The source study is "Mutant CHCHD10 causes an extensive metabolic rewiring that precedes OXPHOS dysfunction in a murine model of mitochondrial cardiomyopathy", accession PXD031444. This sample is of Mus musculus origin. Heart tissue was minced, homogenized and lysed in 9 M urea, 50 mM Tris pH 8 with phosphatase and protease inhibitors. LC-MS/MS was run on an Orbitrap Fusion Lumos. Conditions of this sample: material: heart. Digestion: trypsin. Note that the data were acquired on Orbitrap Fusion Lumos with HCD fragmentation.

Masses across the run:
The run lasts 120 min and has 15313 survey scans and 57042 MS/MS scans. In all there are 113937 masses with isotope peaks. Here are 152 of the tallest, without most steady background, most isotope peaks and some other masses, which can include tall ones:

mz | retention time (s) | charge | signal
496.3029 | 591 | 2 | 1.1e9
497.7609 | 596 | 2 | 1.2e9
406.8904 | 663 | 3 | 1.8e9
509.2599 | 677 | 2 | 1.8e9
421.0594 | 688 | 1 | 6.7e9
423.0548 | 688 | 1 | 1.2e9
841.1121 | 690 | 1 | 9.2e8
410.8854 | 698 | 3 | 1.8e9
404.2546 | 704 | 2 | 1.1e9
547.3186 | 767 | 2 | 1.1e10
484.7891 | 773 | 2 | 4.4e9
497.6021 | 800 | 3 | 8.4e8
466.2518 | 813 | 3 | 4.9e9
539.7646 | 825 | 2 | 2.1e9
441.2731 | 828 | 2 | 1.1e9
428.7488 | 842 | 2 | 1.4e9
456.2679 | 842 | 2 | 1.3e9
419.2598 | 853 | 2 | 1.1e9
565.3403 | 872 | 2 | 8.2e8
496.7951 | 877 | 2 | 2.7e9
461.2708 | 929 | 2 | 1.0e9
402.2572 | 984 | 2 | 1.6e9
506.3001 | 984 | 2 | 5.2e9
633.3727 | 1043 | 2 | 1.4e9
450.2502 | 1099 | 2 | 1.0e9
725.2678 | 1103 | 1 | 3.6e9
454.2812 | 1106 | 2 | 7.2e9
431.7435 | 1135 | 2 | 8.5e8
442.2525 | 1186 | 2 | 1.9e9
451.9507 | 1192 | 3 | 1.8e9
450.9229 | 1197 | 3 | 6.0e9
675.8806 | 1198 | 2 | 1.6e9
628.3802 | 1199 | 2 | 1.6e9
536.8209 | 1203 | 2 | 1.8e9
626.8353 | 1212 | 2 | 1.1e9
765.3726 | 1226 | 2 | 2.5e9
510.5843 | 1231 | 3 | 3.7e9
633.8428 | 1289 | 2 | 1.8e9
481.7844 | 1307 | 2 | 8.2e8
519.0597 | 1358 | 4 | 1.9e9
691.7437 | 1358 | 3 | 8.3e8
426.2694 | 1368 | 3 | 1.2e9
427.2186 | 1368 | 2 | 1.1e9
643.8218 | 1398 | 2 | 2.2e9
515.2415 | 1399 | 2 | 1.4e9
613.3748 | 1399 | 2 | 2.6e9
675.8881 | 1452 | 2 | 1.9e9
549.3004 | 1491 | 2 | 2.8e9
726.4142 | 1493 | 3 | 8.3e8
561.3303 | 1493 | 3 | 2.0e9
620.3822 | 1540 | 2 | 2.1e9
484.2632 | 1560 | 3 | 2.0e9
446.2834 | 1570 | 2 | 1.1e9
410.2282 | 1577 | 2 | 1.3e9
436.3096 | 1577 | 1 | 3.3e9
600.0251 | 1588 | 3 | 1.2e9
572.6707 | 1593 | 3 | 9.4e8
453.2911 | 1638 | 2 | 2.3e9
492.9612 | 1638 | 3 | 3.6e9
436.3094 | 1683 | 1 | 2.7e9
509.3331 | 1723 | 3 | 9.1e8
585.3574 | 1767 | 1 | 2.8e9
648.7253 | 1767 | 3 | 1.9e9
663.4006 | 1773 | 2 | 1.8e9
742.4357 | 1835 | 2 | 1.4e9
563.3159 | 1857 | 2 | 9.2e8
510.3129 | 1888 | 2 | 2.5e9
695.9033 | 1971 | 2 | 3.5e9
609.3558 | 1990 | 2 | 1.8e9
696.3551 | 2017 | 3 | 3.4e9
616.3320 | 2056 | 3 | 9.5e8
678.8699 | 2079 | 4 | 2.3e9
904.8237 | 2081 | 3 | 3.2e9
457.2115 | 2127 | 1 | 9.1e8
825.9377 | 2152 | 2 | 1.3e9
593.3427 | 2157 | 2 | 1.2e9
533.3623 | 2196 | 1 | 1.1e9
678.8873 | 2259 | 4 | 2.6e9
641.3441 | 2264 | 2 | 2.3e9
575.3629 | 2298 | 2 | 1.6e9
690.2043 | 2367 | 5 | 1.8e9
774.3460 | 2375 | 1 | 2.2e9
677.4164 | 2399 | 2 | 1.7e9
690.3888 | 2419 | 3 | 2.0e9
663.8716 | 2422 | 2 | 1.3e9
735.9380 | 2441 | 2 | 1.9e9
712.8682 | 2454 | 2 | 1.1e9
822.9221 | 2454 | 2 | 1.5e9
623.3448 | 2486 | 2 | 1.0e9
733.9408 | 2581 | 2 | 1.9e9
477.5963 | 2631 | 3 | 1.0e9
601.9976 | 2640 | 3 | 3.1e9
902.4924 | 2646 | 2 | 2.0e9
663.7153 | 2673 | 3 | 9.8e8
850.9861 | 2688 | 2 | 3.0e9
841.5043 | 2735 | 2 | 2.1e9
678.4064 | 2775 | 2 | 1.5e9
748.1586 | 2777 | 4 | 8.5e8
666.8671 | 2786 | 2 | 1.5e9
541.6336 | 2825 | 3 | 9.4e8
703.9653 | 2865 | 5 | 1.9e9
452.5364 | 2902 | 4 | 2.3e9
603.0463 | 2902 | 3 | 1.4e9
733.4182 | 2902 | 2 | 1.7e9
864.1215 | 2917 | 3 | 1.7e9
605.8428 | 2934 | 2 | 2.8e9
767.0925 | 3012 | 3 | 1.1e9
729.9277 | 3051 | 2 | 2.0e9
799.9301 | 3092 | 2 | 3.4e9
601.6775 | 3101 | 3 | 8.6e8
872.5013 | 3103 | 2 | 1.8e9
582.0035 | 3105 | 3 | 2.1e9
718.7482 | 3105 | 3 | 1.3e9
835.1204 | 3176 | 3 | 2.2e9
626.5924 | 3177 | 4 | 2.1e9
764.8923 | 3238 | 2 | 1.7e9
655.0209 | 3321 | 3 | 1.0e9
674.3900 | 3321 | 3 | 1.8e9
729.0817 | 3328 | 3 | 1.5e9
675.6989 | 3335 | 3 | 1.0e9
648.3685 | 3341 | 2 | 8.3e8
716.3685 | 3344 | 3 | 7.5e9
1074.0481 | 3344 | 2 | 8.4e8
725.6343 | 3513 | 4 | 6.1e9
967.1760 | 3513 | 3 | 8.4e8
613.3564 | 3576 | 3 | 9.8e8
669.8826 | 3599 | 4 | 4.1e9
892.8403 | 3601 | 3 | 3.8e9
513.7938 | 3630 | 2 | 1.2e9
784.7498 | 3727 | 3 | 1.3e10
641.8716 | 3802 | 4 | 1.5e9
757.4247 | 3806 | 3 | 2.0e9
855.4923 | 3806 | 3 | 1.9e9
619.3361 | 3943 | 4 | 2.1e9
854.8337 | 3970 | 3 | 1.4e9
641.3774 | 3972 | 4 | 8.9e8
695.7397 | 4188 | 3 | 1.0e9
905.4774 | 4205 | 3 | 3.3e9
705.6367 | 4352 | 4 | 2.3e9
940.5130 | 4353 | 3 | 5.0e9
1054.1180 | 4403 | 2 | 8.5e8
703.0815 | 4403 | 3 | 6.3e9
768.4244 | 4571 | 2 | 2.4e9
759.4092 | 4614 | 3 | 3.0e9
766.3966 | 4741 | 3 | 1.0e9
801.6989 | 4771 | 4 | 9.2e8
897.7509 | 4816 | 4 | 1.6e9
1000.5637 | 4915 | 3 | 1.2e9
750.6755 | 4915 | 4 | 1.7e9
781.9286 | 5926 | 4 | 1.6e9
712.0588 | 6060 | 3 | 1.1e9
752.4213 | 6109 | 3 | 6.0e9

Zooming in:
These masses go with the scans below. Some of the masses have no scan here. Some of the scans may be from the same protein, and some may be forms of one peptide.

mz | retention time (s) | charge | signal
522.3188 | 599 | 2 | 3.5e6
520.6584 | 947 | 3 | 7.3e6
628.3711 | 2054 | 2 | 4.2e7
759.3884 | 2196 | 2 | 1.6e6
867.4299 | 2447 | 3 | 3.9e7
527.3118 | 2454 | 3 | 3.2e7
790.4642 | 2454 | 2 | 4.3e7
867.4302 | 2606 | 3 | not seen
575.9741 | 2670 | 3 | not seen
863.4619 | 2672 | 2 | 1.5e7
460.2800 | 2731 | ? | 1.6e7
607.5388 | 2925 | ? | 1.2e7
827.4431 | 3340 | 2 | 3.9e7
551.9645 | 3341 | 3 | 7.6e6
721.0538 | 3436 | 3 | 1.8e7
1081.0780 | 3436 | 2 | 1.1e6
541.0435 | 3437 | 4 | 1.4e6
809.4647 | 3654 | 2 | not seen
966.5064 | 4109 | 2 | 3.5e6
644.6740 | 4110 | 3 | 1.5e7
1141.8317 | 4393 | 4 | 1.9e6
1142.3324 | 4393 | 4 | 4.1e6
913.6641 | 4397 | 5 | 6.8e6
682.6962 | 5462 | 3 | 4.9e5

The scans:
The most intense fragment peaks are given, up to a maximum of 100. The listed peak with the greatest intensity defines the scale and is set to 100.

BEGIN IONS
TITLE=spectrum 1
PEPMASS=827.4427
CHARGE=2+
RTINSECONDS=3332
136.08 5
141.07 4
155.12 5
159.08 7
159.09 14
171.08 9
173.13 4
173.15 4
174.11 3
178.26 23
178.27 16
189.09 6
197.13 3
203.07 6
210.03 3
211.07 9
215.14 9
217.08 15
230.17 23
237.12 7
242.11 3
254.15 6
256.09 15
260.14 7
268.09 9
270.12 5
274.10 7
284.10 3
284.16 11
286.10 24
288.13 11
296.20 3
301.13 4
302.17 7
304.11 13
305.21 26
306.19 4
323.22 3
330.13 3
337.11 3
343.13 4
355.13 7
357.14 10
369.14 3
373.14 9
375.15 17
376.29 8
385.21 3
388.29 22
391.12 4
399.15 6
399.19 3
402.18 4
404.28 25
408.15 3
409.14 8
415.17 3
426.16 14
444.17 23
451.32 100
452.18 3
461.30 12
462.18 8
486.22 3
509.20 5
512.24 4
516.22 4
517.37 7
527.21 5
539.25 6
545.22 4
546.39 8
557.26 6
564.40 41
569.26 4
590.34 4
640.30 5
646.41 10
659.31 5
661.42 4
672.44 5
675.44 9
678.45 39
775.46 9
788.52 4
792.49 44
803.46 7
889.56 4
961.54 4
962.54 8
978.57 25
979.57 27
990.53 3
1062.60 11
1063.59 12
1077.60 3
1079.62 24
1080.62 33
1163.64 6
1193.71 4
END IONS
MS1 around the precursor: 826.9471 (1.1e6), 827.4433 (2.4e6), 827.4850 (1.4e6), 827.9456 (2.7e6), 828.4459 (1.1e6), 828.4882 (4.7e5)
Proposed sequence: ASDTSITWNNLK[+304.2071]
Est. probability: 99%
Peak annotations:
- 451.32: y(1)
- 792.49: y(4)
- 564.40: y(2)
- 678.45: y(3)
- 979.57: y(5) M+1
- 305.21: intact tag
- 978.57: y(5)
- 286.10: int SDT-H2O
- 1079.62: y(6)
- 444.17: b(5)-H2O
- 375.15: b(4)
- 256.09: b(3)-H2O
- 159.09: immonium W
- 304.11: int SDT
- 1062.60: y(6)-NH3
- 284.16: int TSI-H2O
- 357.14: b(4)-H2O
- 775.46: y(4)-NH3
- 546.39: y(2)-H2O
- 462.18: b(5)
- 302.17: int TSI
- 274.10: b(3)
- 159.08: b(2)
- 557.26: b(6)-H2O
- 141.07: b(2)-H2O
- 402.18: int TWN
- 961.54: y(5)-NH3
- 661.42: y(3)-NH3
- 415.17: int WNN

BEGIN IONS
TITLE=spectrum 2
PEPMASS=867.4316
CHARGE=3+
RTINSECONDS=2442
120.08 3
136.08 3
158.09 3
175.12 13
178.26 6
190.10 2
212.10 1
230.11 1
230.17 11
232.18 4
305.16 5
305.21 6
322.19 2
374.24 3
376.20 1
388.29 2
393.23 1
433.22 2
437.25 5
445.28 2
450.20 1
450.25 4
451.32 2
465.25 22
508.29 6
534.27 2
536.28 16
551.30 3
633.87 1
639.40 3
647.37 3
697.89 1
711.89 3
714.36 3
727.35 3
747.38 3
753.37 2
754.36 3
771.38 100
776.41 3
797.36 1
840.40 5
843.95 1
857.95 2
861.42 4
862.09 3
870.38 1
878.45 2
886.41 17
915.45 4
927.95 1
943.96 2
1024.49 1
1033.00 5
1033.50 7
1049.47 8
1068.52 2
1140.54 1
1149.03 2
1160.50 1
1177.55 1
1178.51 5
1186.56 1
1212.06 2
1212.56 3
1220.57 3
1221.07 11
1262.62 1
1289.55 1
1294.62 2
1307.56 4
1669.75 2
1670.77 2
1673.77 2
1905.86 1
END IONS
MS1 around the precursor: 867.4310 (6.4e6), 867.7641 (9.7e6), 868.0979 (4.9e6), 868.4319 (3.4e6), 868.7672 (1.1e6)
Proposed sequence: [+304.2071]-C[+57.0215]APNNK[+304.2071]EEYN[+0.9840]GYTGAFR
Est. probability: 99%
Peak annotations:
- 771.38: y(7)
- 465.25: b(1)
- 886.41: y(8)
- 536.28: b(2)
- 175.12: y(1)
- 1049.47: y(9)
- 1033.50: y(15)++ M+1
- 305.21: intact tag
- 508.29: a(2)
- 1178.51: y(10)
- 437.25: a(1)
- 1033.00: y(15)++
- 305.16: y(2)-NH3
- 1307.56: y(11)
- 450.25: y(4)
- 915.45: b(10)++
- 861.42: b(5)
- 711.89: b(7)++
- 776.41: b(8)++
- 120.08: immonium F
- 551.30: y(5)
- 647.37: b(6)++
- 136.08: immonium Y
- 158.09: y(1)-NH3
- 714.36: y(6)
- 754.36: y(7)-NH3
- 747.38: b(4)
- 1068.52: y(16)++
- 322.19: y(2)
- 857.95: b(9)++
- 753.37: y(7)-H2O
- 433.22: y(4)-NH3
- 943.96: b(11)++
- 534.27: y(5)-NH3
- 212.10: int PN
- 230.11: int TGA
- 1160.50: y(10)-H2O
- 376.20: y(3)-NH3
- 1024.49: y(15)-NH3++
- 393.23: y(3)
- 1289.55: y(11)-H2O

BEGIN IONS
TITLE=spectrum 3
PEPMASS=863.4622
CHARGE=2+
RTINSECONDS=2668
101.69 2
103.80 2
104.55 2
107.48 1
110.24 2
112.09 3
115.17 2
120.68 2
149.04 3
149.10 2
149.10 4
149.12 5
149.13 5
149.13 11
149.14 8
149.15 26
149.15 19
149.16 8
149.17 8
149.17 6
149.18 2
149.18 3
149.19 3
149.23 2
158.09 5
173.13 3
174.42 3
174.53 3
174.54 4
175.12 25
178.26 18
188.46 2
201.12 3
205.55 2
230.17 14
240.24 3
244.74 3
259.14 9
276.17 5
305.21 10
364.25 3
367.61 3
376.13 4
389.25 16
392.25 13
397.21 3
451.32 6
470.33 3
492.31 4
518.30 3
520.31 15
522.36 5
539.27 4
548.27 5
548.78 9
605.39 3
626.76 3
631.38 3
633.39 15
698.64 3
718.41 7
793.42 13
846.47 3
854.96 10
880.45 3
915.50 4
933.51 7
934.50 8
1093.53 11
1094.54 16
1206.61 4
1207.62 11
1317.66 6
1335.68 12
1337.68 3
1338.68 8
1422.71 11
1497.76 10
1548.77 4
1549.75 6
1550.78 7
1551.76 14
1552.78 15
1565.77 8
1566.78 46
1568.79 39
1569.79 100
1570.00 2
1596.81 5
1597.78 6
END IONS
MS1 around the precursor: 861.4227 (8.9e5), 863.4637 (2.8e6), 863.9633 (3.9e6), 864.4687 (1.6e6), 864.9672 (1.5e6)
Proposed sequence: [+304.2071]-SQLC[+57.0215]SQSLEITR
Est. probability: 99%
Peak annotations:
- 175.12: y(1)
- 389.25: y(3)
- 633.39: b(3)
- 520.31: b(2)
- 793.42: b(4)
- 392.25: b(1)
- 1093.53: y(9)
- 854.96: prec-NH3++
- 305.21: intact tag
- 259.14: y(2)-NH3
- 934.50: y(8) M+1
- 933.51: y(8)
- 718.41: y(6)
- 1317.66: y(11)-NH3
- 276.17: y(2)
- 158.09: y(1)-NH3
- 1206.61: y(10)
- 492.31: a(2)
- 376.13: int C[+57.0215]SQ
- 915.50: y(8)-H2O
- 518.30: y(4)
- 846.47: y(7)
- 880.45: b(5)
- 605.39: a(3)
- 1337.68: b(9)
- 631.38: y(5)
- 364.25: a(1)
- 112.09: immonium R-NH3

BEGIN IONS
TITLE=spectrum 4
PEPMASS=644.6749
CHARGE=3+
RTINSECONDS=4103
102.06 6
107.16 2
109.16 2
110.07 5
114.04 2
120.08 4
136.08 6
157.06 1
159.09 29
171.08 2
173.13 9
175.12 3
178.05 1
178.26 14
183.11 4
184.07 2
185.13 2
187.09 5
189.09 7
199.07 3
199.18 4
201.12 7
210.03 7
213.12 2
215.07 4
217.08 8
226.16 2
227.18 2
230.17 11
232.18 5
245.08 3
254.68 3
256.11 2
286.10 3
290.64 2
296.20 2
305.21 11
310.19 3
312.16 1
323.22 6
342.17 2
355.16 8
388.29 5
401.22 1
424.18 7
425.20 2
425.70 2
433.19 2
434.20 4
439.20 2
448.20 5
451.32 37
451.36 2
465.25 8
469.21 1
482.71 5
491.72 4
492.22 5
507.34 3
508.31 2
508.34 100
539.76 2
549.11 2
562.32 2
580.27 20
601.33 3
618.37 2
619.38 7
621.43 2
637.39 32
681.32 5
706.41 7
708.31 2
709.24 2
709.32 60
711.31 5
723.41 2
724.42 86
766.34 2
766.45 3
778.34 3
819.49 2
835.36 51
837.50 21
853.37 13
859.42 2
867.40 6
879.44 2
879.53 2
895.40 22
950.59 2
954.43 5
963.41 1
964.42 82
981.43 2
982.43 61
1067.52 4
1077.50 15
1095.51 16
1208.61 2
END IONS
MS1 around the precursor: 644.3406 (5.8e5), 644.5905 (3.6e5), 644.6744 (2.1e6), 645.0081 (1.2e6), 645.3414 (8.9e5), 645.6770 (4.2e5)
Proposed sequence: [+304.2071]-C[+57.0215]DEWSIISEGK[+304.2071]
Est. probability: 99%
Peak annotations:
- 508.34: y(2)
- 724.42: y(4)
- 964.42: b(5)-H2O
- 982.43: b(5)
- 709.32: b(3)
- 451.32: y(1)
- 637.39: y(3)
- 159.09: immonium W
- 895.40: b(4)
- 837.50: y(5)
- 580.27: b(2)
- 1095.51: b(6)
- 1077.50: b(6)-H2O
- 305.21: intact tag
- 173.13: int SI-CO
- 465.25: b(1)
- 217.08: int SE
- 201.12: int SI
- 619.38: y(3)-H2O
- 706.41: y(4)-H2O
- 189.09: int SE-CO
- 102.06: immonium E
- 867.40: a(4)
- 954.43: a(5)
- 681.32: a(3)
- 183.11: int SI-H2O
- 199.18: int II-CO
- 1067.52: a(6)
- 245.08: int DE
- 254.68: y(2)++
- 199.07: int SE-H2O
- 310.19: y(3)-H2O++
- 226.16: y(1)++
- 227.18: int II
- 950.59: y(6)
- 1208.61: b(7)
- 819.49: y(5)-H2O

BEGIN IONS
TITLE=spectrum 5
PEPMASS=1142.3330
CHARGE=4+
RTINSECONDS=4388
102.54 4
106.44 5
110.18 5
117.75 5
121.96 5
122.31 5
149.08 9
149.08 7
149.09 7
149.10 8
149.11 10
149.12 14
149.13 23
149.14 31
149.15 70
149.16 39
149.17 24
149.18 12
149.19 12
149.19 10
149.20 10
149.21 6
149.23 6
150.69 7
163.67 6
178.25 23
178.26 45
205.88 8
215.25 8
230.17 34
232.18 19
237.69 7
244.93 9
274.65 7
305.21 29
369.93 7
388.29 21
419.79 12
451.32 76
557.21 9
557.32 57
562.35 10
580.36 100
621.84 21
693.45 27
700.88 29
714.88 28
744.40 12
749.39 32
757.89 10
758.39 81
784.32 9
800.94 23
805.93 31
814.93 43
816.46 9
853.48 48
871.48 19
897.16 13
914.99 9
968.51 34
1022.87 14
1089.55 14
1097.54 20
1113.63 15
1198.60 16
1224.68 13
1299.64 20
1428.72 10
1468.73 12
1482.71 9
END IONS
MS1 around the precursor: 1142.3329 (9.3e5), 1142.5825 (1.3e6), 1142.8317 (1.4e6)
Proposed sequence: [+304.2071]-TK[+304.2071]C[+57.0215]DEWSIISEGK[+304.2071]IEC[+57.0215]ESAETTEDC[+57.0215]IEK[+304.2071] isolated at M+2
Est. probability: 99%
Peak annotations:
- 580.36: y(2)
- 758.39: b(7)++
- 451.32: y(1)
- 557.32: b(4)++
- 853.48: y(4)
- 814.93: b(8)++
- 968.51: y(5)
- 749.39: b(7)-H2O++
- 805.93: b(8)-H2O++
- 305.21: intact tag
- 714.88: b(6)++
- 693.45: y(3)
- 621.84: b(5)++
- 1299.64: y(8)
- 1097.54: y(6)
- 871.48: b(9)++
- 1198.60: y(7)
- 1113.63: b(4)
- 897.16: b(15)+++
- 1468.73: y(20)++
- 419.79: b(2)++
- 562.35: y(2)-H2O
- 1482.71: y(10)-NH3
- 914.99: b(10)++
- 816.46: b(13)+++

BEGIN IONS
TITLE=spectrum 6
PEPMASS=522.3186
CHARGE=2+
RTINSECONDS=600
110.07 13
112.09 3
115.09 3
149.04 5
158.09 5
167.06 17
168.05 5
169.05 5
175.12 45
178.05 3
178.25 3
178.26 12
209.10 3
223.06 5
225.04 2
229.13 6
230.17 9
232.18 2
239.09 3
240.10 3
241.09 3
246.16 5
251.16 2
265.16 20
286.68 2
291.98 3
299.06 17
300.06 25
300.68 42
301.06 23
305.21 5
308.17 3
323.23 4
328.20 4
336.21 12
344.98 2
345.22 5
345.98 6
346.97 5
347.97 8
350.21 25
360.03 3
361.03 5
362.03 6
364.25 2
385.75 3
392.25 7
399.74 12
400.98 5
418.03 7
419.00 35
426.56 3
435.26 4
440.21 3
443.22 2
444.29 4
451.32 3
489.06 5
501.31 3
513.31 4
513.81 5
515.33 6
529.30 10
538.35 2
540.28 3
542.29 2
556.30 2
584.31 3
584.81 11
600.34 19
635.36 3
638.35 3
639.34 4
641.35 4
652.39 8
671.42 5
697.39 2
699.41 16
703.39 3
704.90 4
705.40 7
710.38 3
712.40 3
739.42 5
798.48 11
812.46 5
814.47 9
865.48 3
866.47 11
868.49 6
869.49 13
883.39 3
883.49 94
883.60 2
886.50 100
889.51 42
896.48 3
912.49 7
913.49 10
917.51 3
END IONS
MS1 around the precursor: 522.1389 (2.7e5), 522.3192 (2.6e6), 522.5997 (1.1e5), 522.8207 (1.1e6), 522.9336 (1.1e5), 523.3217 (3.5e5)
Proposed sequence: [+304.2071]-SHAVVAR
Est. probability: 99%
Peak annotations:
- 175.12: y(1)
- 350.21: b(4)++
- 600.34: b(3)
- 699.41: b(4)
- 110.07: immonium H
- 399.74: b(5)++
- 798.48: b(5)
- 529.30: b(2)
- 652.39: y(6)
- 392.25: b(1)
- 229.13: y(2)-NH3
- 515.33: y(5)
- 158.09: y(1)-NH3
- 345.22: y(3)
- 305.21: intact tag
- 246.16: y(2)
- 671.42: a(4)
- 513.81: prec-NH3++
- 328.20: y(3)-NH3
- 435.26: b(6)++
- 513.31: prec-H2O++
- 444.29: y(4)
- 112.09: immonium R-NH3
- 308.17: int HAV
- 501.31: a(2)
- 635.36: y(6)-NH3
- 364.25: a(1)

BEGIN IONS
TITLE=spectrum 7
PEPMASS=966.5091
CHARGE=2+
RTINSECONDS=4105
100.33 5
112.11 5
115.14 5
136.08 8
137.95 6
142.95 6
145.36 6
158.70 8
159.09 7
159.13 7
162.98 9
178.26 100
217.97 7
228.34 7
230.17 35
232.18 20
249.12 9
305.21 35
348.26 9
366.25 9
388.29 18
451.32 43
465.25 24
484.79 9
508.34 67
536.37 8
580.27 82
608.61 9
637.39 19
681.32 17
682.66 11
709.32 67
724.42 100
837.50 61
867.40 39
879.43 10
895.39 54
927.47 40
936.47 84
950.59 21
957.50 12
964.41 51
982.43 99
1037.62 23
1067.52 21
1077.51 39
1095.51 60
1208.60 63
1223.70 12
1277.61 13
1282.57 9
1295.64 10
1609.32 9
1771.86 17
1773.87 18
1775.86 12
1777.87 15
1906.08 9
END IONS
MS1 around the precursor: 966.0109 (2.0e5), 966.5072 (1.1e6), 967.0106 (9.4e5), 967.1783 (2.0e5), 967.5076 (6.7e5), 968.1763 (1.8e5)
Same neutral mass as scan 4, in a different charge state and at about the same time. Shared peaks include scan 4's b(6), b(7), y(1), y(2), y(3), y(4), y(5) and y(6).
Proposed sequence: [+304.2071]-C[+57.0215]DEWSIISEGK[+304.2071]
Est. probability: 99%
Peak annotations:
- 724.42: y(4)
- 982.43: b(5)
- 580.27: b(2)
- 709.32: b(3)
- 508.34: y(2)
- 1208.60: b(7)
- 837.50: y(5)
- 1095.51: b(6)
- 895.39: b(4)
- 964.41: b(5)-H2O
- 451.32: y(1)
- 1077.51: b(6)-H2O
- 867.40: a(4)
- 305.21: intact tag
- 465.25: b(1)
- 1037.62: y(7)
- 1067.52: a(6)
- 950.59: y(6)
- 637.39: y(3)
- 681.32: a(3)
- 1277.61: b(8)-H2O
- 1223.70: y(8)
- 957.50: prec-H2O++
- 1295.64: b(8)
- 159.09: immonium W

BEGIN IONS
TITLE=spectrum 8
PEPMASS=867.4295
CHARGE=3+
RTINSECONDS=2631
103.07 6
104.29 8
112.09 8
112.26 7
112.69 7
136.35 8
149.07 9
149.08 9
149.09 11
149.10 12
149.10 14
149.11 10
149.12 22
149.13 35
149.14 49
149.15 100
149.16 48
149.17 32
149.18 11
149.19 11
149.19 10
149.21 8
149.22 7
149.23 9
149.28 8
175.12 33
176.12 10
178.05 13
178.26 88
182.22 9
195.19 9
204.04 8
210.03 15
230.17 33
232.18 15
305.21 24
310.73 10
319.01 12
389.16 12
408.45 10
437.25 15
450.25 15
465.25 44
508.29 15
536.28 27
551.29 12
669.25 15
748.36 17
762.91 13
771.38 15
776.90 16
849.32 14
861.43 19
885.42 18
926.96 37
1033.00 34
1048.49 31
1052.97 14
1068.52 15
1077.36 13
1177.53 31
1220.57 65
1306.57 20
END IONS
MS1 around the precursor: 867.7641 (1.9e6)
The same precursor as scan 2, but 3 min later. A modification may sit on another residue here, which would move the fragments between the two sites. Recurring here: that scan's b(1), b(2), y(1), y(4), y(5), y(7), y(15)++ and y(16)++.
Proposed sequence: [+304.2071]-C[+57.0215]APN[+0.9840]NK[+304.2071]EEYNGYTGAFR
Est. probability: 98%
Peak annotations:
- 465.25: b(1)
- 926.96: y(13)++
- 1033.00: y(15)++
- 175.12: y(1)
- 1177.53: y(10)
- 1048.49: y(9)
- 536.28: b(2)
- 305.21: intact tag
- 1306.57: y(11)
- 861.43: prec-H2O+++
- 885.42: y(8)
- 748.36: b(4)
- 776.90: b(8)++
- 771.38: y(7)
- 450.25: y(4)
- 1068.52: y(16)++
- 437.25: a(1)
- 508.29: a(2)
- 551.29: y(5)
- 112.09: immonium R-NH3

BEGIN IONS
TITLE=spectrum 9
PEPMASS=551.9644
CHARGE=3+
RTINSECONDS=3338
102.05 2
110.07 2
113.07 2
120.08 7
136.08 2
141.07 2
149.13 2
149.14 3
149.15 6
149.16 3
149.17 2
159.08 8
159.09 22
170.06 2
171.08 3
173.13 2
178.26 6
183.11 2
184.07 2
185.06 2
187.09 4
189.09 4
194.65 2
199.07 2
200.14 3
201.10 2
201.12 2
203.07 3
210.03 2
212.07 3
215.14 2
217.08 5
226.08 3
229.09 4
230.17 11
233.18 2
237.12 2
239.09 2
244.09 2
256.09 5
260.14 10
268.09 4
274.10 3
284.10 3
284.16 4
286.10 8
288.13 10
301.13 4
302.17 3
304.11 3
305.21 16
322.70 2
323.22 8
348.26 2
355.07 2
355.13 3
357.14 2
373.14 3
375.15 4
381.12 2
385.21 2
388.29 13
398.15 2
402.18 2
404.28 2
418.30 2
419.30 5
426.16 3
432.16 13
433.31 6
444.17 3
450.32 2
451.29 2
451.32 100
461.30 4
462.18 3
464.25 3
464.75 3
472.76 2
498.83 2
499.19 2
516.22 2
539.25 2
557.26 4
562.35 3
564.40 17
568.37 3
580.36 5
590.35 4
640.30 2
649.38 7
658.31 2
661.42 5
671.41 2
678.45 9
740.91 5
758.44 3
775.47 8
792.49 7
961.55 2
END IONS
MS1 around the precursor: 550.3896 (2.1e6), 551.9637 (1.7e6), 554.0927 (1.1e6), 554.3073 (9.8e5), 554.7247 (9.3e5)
The same neutral mass as scan 1, in a different charge state and at about the same time. Shared peaks include that scan's b(2), b(3), b(4), b(5), y(1), y(2), y(3) and y(4).
Proposed sequence: ASDTSITWNNLK[+304.2071]
Est. probability: 99%
Peak annotations:
- 451.32: y(1)
- 159.09: immonium W
- 564.40: y(2)
- 305.21: intact tag
- 260.14: int TW-CO
- 288.13: int TW
- 678.45: y(3)
- 775.47: y(4)-NH3
- 159.08: b(2)
- 286.10: int SDT-H2O
- 792.49: y(4)
- 433.31: y(1)-H2O
- 661.42: y(3)-NH3
- 217.08: int DT
- 256.09: b(3)-H2O
- 229.09: int NN
- 375.15: b(4)
- 301.13: int WN
- 557.26: b(6)-H2O
- 284.16: int TSI-H2O
- 189.09: int TS
- 304.11: int SDT
- 444.17: b(5)-H2O
- 203.07: int SD
- 171.08: int TS-H2O
- 462.18: b(5)
- 274.10: b(3)
- 302.17: int TSI
- 199.07: int DT-H2O
- 173.13: int SI-CO
- 516.22: int TWNN
- 658.31: b(7)-H2O
- 357.14: b(4)-H2O
- 402.18: int TWN
- 141.07: b(2)-H2O
- 961.55: y(5)-NH3
- 183.11: int SI-H2O
- 201.12: int SI
- 185.06: int SD-H2O
- 215.14: int IT
- 201.10: int NN-CO

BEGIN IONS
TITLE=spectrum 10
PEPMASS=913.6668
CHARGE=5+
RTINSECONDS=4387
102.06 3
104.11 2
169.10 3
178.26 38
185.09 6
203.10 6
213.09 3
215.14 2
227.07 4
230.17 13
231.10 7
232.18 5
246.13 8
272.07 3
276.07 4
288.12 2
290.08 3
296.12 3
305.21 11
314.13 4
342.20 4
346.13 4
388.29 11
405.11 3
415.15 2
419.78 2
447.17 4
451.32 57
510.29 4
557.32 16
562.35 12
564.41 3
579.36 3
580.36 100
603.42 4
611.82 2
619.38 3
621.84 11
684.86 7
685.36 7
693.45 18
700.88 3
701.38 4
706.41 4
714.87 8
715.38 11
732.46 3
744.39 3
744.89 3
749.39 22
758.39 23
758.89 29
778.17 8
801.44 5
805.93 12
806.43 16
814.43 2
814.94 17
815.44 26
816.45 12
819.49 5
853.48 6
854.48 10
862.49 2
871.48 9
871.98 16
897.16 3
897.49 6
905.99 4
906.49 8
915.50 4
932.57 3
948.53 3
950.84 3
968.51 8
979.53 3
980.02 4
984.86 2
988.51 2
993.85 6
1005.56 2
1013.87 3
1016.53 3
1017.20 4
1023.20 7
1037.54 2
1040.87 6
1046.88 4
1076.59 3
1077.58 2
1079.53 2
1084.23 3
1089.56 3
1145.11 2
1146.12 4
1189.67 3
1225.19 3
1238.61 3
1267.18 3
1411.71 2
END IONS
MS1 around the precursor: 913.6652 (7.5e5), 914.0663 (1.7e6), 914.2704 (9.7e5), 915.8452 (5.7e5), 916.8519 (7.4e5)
Proposed sequence: [+304.2071]-TK[+304.2071]C[+57.0215]DEWSIISEGK[+304.2071]IEC[+57.0215]ESAETTEDC[+57.0215]IEK[+304.2071]
Est. probability: 99%
Peak annotations:
- 580.36: y(2)
- 451.32: y(1)
- 758.89: b(7)++ M+1
- 815.44: b(8)++ M+1
- 758.39: b(7)++
- 749.39: b(7)-H2O++
- 693.45: y(3)
- 814.94: b(8)++
- 806.43: b(8)-H2O++ M+1
- 871.98: b(9)++ M+1
- 557.32: b(4)++
- 562.35: y(2)-H2O
- 805.93: b(8)-H2O++
- 816.45: b(13)+++
- 305.21: intact tag
- 621.84: b(5)++
- 715.38: b(6)++ M+1
- 871.48: b(9)++
- 714.87: b(6)++
- 968.51: y(5)
- 906.49: b(10)-NH3++
- 231.10: int ET
- 897.49: b(15)+++ M+1
- 203.10: int TT
- 185.09: int TT-H2O
- 853.48: y(4)
- 276.07: int C[+57.0215]D
- 603.42: int GK[+304.2071]I
- 905.99: b(10)-H2O++
- 346.13: int TED
- 447.17: int TTED
- 706.41: int SEGK[+304.2071]
- 732.46: int EGK[+304.2071]I
- 897.16: b(15)+++
- 290.08: int EC[+57.0215]
- 102.06: immonium E
- 405.11: int C[+57.0215]DE
- 272.07: int EC[+57.0215]-H2O
- 619.38: int EGK[+304.2071]
- 213.09: int ET-H2O
- 288.12: int ESA
- 1079.53: y(6)-H2O
- 419.78: b(2)++

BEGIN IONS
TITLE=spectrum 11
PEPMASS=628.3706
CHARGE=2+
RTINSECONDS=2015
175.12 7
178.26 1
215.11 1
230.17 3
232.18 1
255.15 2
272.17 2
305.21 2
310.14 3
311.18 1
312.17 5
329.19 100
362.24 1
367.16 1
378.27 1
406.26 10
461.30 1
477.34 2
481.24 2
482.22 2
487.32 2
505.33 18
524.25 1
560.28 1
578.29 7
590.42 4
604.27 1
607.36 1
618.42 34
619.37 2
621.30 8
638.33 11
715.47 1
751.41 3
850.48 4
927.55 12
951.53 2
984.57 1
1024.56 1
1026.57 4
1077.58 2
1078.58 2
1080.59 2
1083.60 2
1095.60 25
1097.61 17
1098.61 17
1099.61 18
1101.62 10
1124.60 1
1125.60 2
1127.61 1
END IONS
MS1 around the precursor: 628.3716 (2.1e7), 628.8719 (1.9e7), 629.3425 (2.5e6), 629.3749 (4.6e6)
Proposed sequence: [+304.2071]-TVLPPDGPR
Est. probability: 99%
Peak annotations:
- 329.19: y(3)
- 618.42: b(3)
- 505.33: b(2)
- 927.55: b(6)
- 638.33: y(6)
- 406.26: b(1)
- 621.30: y(6)-NH3
- 175.12: y(1)
- 312.17: y(3)-NH3
- 850.48: y(8)
- 590.42: a(3)
- 751.41: y(7)
- 310.14: int PPD
- 255.15: y(2)-NH3
- 477.34: a(2)
- 487.32: b(2)-H2O
- 619.37: prec-H2O++
- 305.21: intact tag
- 272.17: y(2)
- 311.18: y(3)-H2O
- 524.25: y(5)-NH3
- 367.16: int PPDG
- 715.47: b(4)
- 378.27: a(1)
- 984.57: b(7)

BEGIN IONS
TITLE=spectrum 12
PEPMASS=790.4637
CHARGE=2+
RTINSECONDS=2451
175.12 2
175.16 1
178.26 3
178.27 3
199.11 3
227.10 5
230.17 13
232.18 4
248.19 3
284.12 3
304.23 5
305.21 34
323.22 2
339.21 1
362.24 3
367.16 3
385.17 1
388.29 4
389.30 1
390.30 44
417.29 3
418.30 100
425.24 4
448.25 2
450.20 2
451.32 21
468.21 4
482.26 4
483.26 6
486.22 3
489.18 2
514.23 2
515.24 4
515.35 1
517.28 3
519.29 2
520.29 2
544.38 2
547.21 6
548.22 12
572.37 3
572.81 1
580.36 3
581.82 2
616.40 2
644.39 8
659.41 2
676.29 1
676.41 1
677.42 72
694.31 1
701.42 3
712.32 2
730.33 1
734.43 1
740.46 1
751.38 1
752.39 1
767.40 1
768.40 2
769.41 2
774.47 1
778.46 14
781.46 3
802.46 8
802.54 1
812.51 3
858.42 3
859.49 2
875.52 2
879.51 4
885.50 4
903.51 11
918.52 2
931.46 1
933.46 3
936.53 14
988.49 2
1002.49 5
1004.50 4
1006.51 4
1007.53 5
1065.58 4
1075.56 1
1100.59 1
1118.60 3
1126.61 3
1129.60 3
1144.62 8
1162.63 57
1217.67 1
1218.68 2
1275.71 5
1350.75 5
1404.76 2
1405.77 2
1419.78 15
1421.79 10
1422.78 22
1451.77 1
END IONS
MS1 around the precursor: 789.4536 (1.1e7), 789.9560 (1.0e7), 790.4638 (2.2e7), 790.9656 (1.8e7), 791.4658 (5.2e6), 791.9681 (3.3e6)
Proposed sequence: [+304.2071]-LPEGTTPEK[+304.2071]
Est. probability: 99%
Peak annotations:
- 418.30: b(1)
- 677.42: y(3)
- 1162.63: y(8)
- 390.30: a(1)
- 305.21: intact tag
- 451.32: y(1)
- 936.53: y(6)
- 778.46: y(4)
- 903.51: b(6)
- 802.46: b(5)
- 644.39: b(3)
- 1144.62: y(8)-H2O
- 227.10: int PE
- 885.50: b(6)-H2O
- 879.51: y(5)
- 1065.58: y(7)
- 1129.60: b(8)
- 701.42: b(4)
- 580.36: y(2)
- 486.22: int PEGTT
- 284.12: int PEG
- 781.46: prec-H2O++
- 199.11: int TP
- 875.52: a(6)
- 581.82: y(8)++
- 659.41: y(3)-H2O
- 616.40: a(3)
- 918.52: y(6)-H2O
- 385.17: int PEGT
- 774.47: a(5)
- 515.35: b(2)
- 572.81: y(8)-H2O++

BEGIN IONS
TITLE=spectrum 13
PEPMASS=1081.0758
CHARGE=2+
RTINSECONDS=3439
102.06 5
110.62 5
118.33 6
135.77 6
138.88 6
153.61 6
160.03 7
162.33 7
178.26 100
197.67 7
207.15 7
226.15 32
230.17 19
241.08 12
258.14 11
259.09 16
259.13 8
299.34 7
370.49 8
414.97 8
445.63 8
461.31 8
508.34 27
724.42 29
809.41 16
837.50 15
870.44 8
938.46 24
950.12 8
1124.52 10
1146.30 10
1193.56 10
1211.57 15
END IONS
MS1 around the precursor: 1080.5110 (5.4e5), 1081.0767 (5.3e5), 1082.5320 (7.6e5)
Compared with scan 7, the neutral mass is about 229.13 Da heavier. Shared peaks include scan 7's y(2), y(4) and y(5). Shifted by that mass: scan 7's b(2) to 809.41 (b(4) here), b(3) to 938.46 (b(5) here), b(4) to 1124.52 (b(6) here), b(5) to 1211.57 (b(7) here).
Proposed sequence: TK[+304.2071]C[+57.0215]DEWSIISEGK[+304.2071]
Est. probability: 99%
Peak annotations:
- 724.42: y(4)
- 508.34: y(2)
- 938.46: b(5)
- 809.41: b(4)
- 1211.57: b(7)
- 837.50: y(5)
- 1193.56: b(7)-H2O
- 1124.52: b(6)
- 102.06: immonium E

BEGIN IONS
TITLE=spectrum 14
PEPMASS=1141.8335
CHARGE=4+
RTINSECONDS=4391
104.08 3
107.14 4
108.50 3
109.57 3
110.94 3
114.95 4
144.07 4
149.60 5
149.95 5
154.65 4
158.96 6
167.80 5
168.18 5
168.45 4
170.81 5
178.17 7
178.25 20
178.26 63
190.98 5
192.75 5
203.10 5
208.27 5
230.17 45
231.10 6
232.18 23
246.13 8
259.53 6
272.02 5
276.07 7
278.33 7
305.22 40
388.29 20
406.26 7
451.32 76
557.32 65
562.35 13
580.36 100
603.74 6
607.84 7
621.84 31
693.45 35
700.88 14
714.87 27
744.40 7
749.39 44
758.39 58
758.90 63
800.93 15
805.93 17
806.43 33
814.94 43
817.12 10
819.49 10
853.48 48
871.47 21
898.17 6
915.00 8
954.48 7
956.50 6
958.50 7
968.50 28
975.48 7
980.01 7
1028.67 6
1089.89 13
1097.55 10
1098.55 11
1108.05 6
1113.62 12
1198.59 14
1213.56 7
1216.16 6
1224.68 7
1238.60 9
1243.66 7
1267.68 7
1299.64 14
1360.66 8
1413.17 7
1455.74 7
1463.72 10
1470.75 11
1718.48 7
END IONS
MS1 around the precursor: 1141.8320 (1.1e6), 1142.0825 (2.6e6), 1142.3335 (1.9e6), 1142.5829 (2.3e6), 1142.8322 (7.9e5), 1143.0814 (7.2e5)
Same neutral mass as scan 10, in a different charge state and at about the same time. Recurring here: that scan's b(7)++, b(8)++, b(9)++, y(1), y(2), y(3), y(4) and y(5).
Proposed sequence: [+304.2071]-TK[+304.2071]C[+57.0215]DEWSIISEGK[+304.2071]IEC[+57.0215]ESAETTEDC[+57.0215]IEK[+304.2071]
Est. probability: 99%
Peak annotations:
- 580.36: y(2)
- 451.32: y(1)
- 557.32: b(4)++
- 758.90: b(7)++ M+1
- 758.39: b(7)++
- 853.48: y(4)
- 749.39: b(7)-H2O++
- 814.94: b(8)++
- 305.22: intact tag
- 693.45: y(3)
- 621.84: b(5)++
- 968.50: y(5)
- 714.87: b(6)++
- 871.47: b(9)++
- 805.93: b(8)-H2O++
- 1198.59: y(7)
- 1299.64: y(8)
- 562.35: y(2)-H2O
- 1113.62: b(4)
- 1098.55: y(6) M+1
- 1097.55: y(6)
- 915.00: b(10)++
- 406.26: b(1)
- 276.07: int C[+57.0215]D
- 231.10: int ET
- 203.10: int TT

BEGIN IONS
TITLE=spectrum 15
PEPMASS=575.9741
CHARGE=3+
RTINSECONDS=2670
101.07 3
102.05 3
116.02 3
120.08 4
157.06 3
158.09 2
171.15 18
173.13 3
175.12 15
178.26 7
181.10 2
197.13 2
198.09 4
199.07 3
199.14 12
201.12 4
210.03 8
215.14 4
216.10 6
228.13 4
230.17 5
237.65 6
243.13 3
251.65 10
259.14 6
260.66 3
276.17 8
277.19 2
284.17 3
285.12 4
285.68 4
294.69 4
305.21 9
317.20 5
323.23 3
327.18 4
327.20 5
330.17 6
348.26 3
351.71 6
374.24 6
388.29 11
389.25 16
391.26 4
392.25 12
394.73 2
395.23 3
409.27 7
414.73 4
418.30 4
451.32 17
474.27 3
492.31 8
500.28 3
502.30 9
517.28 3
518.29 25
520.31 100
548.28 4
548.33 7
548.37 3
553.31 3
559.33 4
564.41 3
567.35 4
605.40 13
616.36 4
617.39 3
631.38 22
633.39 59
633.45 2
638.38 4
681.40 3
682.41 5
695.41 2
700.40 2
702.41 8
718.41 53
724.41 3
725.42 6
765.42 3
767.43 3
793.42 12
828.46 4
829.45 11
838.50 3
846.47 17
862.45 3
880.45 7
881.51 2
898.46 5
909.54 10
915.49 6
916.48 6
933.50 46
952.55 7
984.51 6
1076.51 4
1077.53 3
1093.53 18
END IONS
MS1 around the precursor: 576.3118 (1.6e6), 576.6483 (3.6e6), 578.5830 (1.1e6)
Same neutral mass as scan 3, in a different charge state and at about the same time. Recurring here: that scan's y(2), y(3), y(4), y(5), y(6), y(7), y(8) and y(9).
Proposed sequence: [+304.2071]-SQLC[+57.0215]SQSLEITR
Est. probability: 99%
Peak annotations:
- 520.31: b(2)
- 633.39: b(3)
- 718.41: y(6)
- 933.50: y(8)
- 518.29: y(4)
- 631.38: y(5)
- 1093.53: y(9)
- 846.47: y(7)
- 389.25: y(3)
- 175.12: y(1)
- 605.40: a(3)
- 392.25: b(1)
- 793.42: b(4)
- 829.45: y(7)-NH3
- 305.21: intact tag
- 502.30: b(2)-H2O
- 492.31: a(2)
- 276.17: y(2)
- 880.45: b(5)
- 259.14: y(2)-NH3
- 216.10: int SQ
- 915.49: y(8)-H2O
- 330.17: int SLE
- 916.48: y(8)-NH3
- 198.09: int SQ-H2O
- 215.14: int IT
- 616.36: b(3)-NH3
- 828.46: y(7)-H2O
- 414.73: y(7)-H2O++
- 201.12: int SL
- 1076.51: y(9)-NH3
- 243.13: int LE
- 173.13: int SL-CO
- 101.07: immonium Q
- 765.42: a(4)
- 1077.53: b(7)-H2O
- 102.05: immonium E
- 862.45: b(5)-H2O
- 500.28: y(4)-H2O
- 158.09: y(1)-NH3
- 700.40: y(6)-H2O
- 197.13: int IT-H2O

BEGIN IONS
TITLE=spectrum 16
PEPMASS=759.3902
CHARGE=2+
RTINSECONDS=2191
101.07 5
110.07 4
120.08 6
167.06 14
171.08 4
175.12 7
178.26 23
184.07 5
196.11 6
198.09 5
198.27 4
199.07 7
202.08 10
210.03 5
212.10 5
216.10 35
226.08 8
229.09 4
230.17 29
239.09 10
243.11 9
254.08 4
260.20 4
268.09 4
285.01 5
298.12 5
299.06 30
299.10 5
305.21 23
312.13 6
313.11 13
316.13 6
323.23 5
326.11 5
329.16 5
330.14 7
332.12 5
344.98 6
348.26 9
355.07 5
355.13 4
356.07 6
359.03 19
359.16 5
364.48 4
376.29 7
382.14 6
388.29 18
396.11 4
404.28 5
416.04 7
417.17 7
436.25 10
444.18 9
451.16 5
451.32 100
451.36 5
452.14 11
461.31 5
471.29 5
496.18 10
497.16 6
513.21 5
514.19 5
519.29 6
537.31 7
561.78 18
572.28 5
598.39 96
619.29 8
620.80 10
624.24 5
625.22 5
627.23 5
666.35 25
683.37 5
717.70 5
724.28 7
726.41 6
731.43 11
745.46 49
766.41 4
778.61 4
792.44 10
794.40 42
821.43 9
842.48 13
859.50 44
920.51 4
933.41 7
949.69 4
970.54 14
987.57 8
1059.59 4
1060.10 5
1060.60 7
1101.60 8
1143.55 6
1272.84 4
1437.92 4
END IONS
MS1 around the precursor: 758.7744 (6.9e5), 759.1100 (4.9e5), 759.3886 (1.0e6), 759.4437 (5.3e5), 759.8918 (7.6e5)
Proposed sequence: TNNSNQNFFK[+304.2071]
Est. probability: 99%
Peak annotations:
- 451.32: y(1)
- 598.39: y(2)
- 745.46: y(3)
- 859.50: y(4)
- 216.10: b(2)
- 305.21: intact tag
- 970.54: y(5)-NH3
- 313.11: b(3)-NH3
- 842.48: y(4)-NH3
- 987.57: y(5)
- 1101.60: y(6)
- 199.07: b(2)-NH3
- 330.14: b(3)
- 417.17: b(4)
- 120.08: immonium F
- 312.13: b(3)-H2O
- 316.13: int NNS
- 514.19: b(5)-NH3
- 513.21: b(5)-H2O
- 101.07: immonium Q
- 198.09: b(2)-H2O
- 298.12: int NNS-H2O

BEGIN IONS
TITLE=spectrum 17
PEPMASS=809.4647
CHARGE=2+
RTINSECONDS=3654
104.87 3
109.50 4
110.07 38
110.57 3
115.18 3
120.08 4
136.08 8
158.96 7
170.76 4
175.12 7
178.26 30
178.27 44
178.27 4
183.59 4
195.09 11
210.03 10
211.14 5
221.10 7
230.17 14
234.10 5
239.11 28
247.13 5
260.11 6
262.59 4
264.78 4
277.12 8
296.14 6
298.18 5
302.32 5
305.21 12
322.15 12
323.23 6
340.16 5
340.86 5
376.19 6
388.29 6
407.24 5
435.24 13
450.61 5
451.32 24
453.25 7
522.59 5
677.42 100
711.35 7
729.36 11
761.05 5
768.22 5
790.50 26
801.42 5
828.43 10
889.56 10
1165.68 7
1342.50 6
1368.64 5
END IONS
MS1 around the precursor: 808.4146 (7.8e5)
Proposed sequence: HTTIFEVLPEK[+304.2071]
Est. probability: 99%
Peak annotations:
- 677.42: y(3)
- 110.07: immonium H
- 239.11: b(2)
- 790.50: y(4)
- 451.32: y(1)
- 435.24: b(4)-H2O
- 305.21: intact tag
- 322.15: b(3)-H2O
- 729.36: b(6)
- 828.43: b(7)
- 889.56: y(5)
- 277.12: int FE
- 453.25: b(4)
- 221.10: b(2)-H2O
- 1165.68: y(7)
- 711.35: b(6)-H2O
- 376.19: int FEV
- 340.16: b(3)
- 211.14: int LP
- 120.08: immonium F

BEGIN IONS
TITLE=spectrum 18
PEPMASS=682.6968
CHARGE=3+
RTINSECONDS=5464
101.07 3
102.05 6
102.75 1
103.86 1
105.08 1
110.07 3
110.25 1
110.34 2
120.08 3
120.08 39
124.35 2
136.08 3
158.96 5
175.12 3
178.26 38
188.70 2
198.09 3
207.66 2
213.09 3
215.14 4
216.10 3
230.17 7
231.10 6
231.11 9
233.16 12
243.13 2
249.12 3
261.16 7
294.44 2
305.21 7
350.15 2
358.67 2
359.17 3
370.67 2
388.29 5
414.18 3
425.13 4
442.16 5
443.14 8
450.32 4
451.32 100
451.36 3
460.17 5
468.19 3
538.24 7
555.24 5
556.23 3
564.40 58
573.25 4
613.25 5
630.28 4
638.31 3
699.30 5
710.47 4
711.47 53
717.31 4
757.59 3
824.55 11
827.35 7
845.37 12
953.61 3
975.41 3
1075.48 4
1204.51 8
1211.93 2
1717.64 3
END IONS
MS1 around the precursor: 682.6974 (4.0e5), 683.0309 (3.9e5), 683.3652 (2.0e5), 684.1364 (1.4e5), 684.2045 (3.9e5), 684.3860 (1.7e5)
Proposed sequence: QSEDLGSQFTEIFIK[+304.2071]
Est. probability: 99%
Peak annotations:
- 451.32: y(1)
- 564.40: y(2)
- 711.47: y(3)
- 120.08: immonium F
- 845.37: b(8)
- 233.16: int IF-CO
- 824.55: y(4)
- 231.11: int FT-H2O
- 1204.51: b(11)-H2O
- 443.14: b(4)-NH3
- 261.16: int IF
- 827.35: b(8)-H2O
- 305.21: intact tag
- 102.05: immonium E
- 231.10: int TE
- 699.30: b(7)-H2O
- 442.16: b(4)-H2O
- 613.25: b(6)-NH3
- 555.24: b(5)-H2O
- 460.17: b(4)
- 573.25: b(5)
- 215.14: int EI-CO
- 717.31: b(7)
- 1075.48: b(10)-H2O
- 630.28: b(6)
- 216.10: b(2)
- 101.07: a(1)
- 198.09: b(2)-H2O
- 213.09: int TE-H2O
- 953.61: y(5)
- 556.23: b(5)-NH3
- 249.12: int FT
- 975.41: b(9)-NH3
- 243.13: int EI

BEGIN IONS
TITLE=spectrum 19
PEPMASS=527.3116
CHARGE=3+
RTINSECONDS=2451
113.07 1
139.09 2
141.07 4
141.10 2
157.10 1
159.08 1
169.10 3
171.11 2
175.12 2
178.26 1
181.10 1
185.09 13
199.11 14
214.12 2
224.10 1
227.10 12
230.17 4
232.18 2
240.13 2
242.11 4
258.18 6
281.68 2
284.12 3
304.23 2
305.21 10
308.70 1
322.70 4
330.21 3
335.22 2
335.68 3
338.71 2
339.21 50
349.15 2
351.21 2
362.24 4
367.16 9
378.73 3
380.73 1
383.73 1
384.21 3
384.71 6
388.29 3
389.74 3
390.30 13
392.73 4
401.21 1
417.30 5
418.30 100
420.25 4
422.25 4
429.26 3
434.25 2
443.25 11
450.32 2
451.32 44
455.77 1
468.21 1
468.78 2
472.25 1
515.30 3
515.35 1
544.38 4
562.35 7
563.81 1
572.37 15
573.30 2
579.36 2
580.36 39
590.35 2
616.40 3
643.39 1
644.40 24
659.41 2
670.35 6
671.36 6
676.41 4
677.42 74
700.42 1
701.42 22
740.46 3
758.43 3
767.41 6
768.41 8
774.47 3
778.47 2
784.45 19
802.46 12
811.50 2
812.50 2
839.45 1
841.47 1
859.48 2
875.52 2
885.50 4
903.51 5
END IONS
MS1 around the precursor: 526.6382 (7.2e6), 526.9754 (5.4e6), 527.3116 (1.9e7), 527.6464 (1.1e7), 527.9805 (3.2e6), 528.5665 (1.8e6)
Same neutral mass as scan 12, in a different charge state and at about the same time. Shared peaks include scan 12's b(3), b(4), b(5), b(6), y(1), y(2), y(3) and y(4).
Proposed sequence: [+304.2071]-LPEGTTPEK[+304.2071]
Est. probability: 99%
Peak annotations:
- 418.30: b(1)
- 677.42: y(3)
- 339.21: y(3)++
- 451.32: y(1)
- 580.36: y(2)
- 644.40: b(3)
- 701.42: b(4)
- 784.45: b(5)-H2O
- 199.11: int TP
- 390.30: a(1)
- 227.10: int PE
- 802.46: b(5)
- 305.21: intact tag
- 562.35: y(2)-H2O
- 903.51: b(6)
- 141.07: int GT-H2O
- 885.50: b(6)-H2O
- 330.21: y(3)-H2O++
- 284.12: int PEG
- 774.47: a(5)
- 389.74: y(4)++
- 616.40: a(3)
- 778.47: y(4)
- 875.52: a(6)
- 573.30: y(8)-NH3++
- 659.41: y(3)-H2O
- 281.68: y(2)-H2O++
- 171.11: int TP-CO
- 515.35: b(2)
- 159.08: int GT
- 380.73: y(4)-H2O++
- 181.10: int TP-H2O

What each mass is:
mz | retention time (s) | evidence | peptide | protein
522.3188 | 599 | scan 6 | [+304.2071]-SHAVVAR | Tf
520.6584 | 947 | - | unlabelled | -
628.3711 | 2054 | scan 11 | [+304.2071]-TVLPPDGPR | Tf
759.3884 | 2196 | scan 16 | TNNSNQNFFK[+304.2071] | Uso1
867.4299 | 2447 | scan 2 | [+304.2071]-C[+57.0215]APNNK[+304.2071]EEYN[+0.9840]GYTGAFR | Tf
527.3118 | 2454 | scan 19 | [+304.2071]-LPEGTTPEK[+304.2071] | Tf
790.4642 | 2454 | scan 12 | [+304.2071]-LPEGTTPEK[+304.2071] | Tf
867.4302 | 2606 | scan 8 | [+304.2071]-C[+57.0215]APN[+0.9840]NK[+304.2071]EEYNGYTGAFR | Tf
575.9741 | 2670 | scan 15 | [+304.2071]-SQLC[+57.0215]SQSLEITR | Uso1
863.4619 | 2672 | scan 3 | [+304.2071]-SQLC[+57.0215]SQSLEITR | Uso1
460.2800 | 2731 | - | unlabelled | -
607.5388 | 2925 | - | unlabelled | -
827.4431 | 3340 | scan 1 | ASDTSITWNNLK[+304.2071] | Tf
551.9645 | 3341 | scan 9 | ASDTSITWNNLK[+304.2071] | Tf
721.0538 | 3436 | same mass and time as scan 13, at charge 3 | TK[+304.2071]C[+57.0215]DEWSIISEGK[+304.2071] | Tf
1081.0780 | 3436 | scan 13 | TK[+304.2071]C[+57.0215]DEWSIISEGK[+304.2071] | Tf
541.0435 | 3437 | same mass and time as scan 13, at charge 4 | TK[+304.2071]C[+57.0215]DEWSIISEGK[+304.2071] | Tf
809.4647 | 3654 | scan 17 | HTTIFEVLPEK[+304.2071] | Tf
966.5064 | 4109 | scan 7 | [+304.2071]-C[+57.0215]DEWSIISEGK[+304.2071] | Tf
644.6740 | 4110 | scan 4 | [+304.2071]-C[+57.0215]DEWSIISEGK[+304.2071] | Tf
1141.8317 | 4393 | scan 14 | [+304.2071]-TK[+304.2071]C[+57.0215]DEWSIISEGK[+304.2071]IEC[+57.0215]ESAETTEDC[+57.0215]IEK[+304.2071] | Tf
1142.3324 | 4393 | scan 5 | [+304.2071]-TK[+304.2071]C[+57.0215]DEWSIISEGK[+304.2071]IEC[+57.0215]ESAETTEDC[+57.0215]IEK[+304.2071] isolated at M+2 | Tf
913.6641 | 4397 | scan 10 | [+304.2071]-TK[+304.2071]C[+57.0215]DEWSIISEGK[+304.2071]IEC[+57.0215]ESAETTEDC[+57.0215]IEK[+304.2071] | Tf
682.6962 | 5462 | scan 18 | QSEDLGSQFTEIFIK[+304.2071] | Uso1

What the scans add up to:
- Scans 1, 2, 4, 5, 6, 7, 8, 9, 10, 11, 12, 13, 14, 17 and 19: 9 peptides of Serotransferrin (Tf, Q921I1). These scans cover residues 47-55, 226-236, 267-273, 371-398, 456-467, 526-542 and 659-667 of its 697 residues.
- Scans 3, 15, 16 and 18: 3 peptides of General vesicular transport factor p115 (Uso1, Q9Z1Z0). These scans cover residues 105-119, 242-251 and 799-810 of its 959 residues.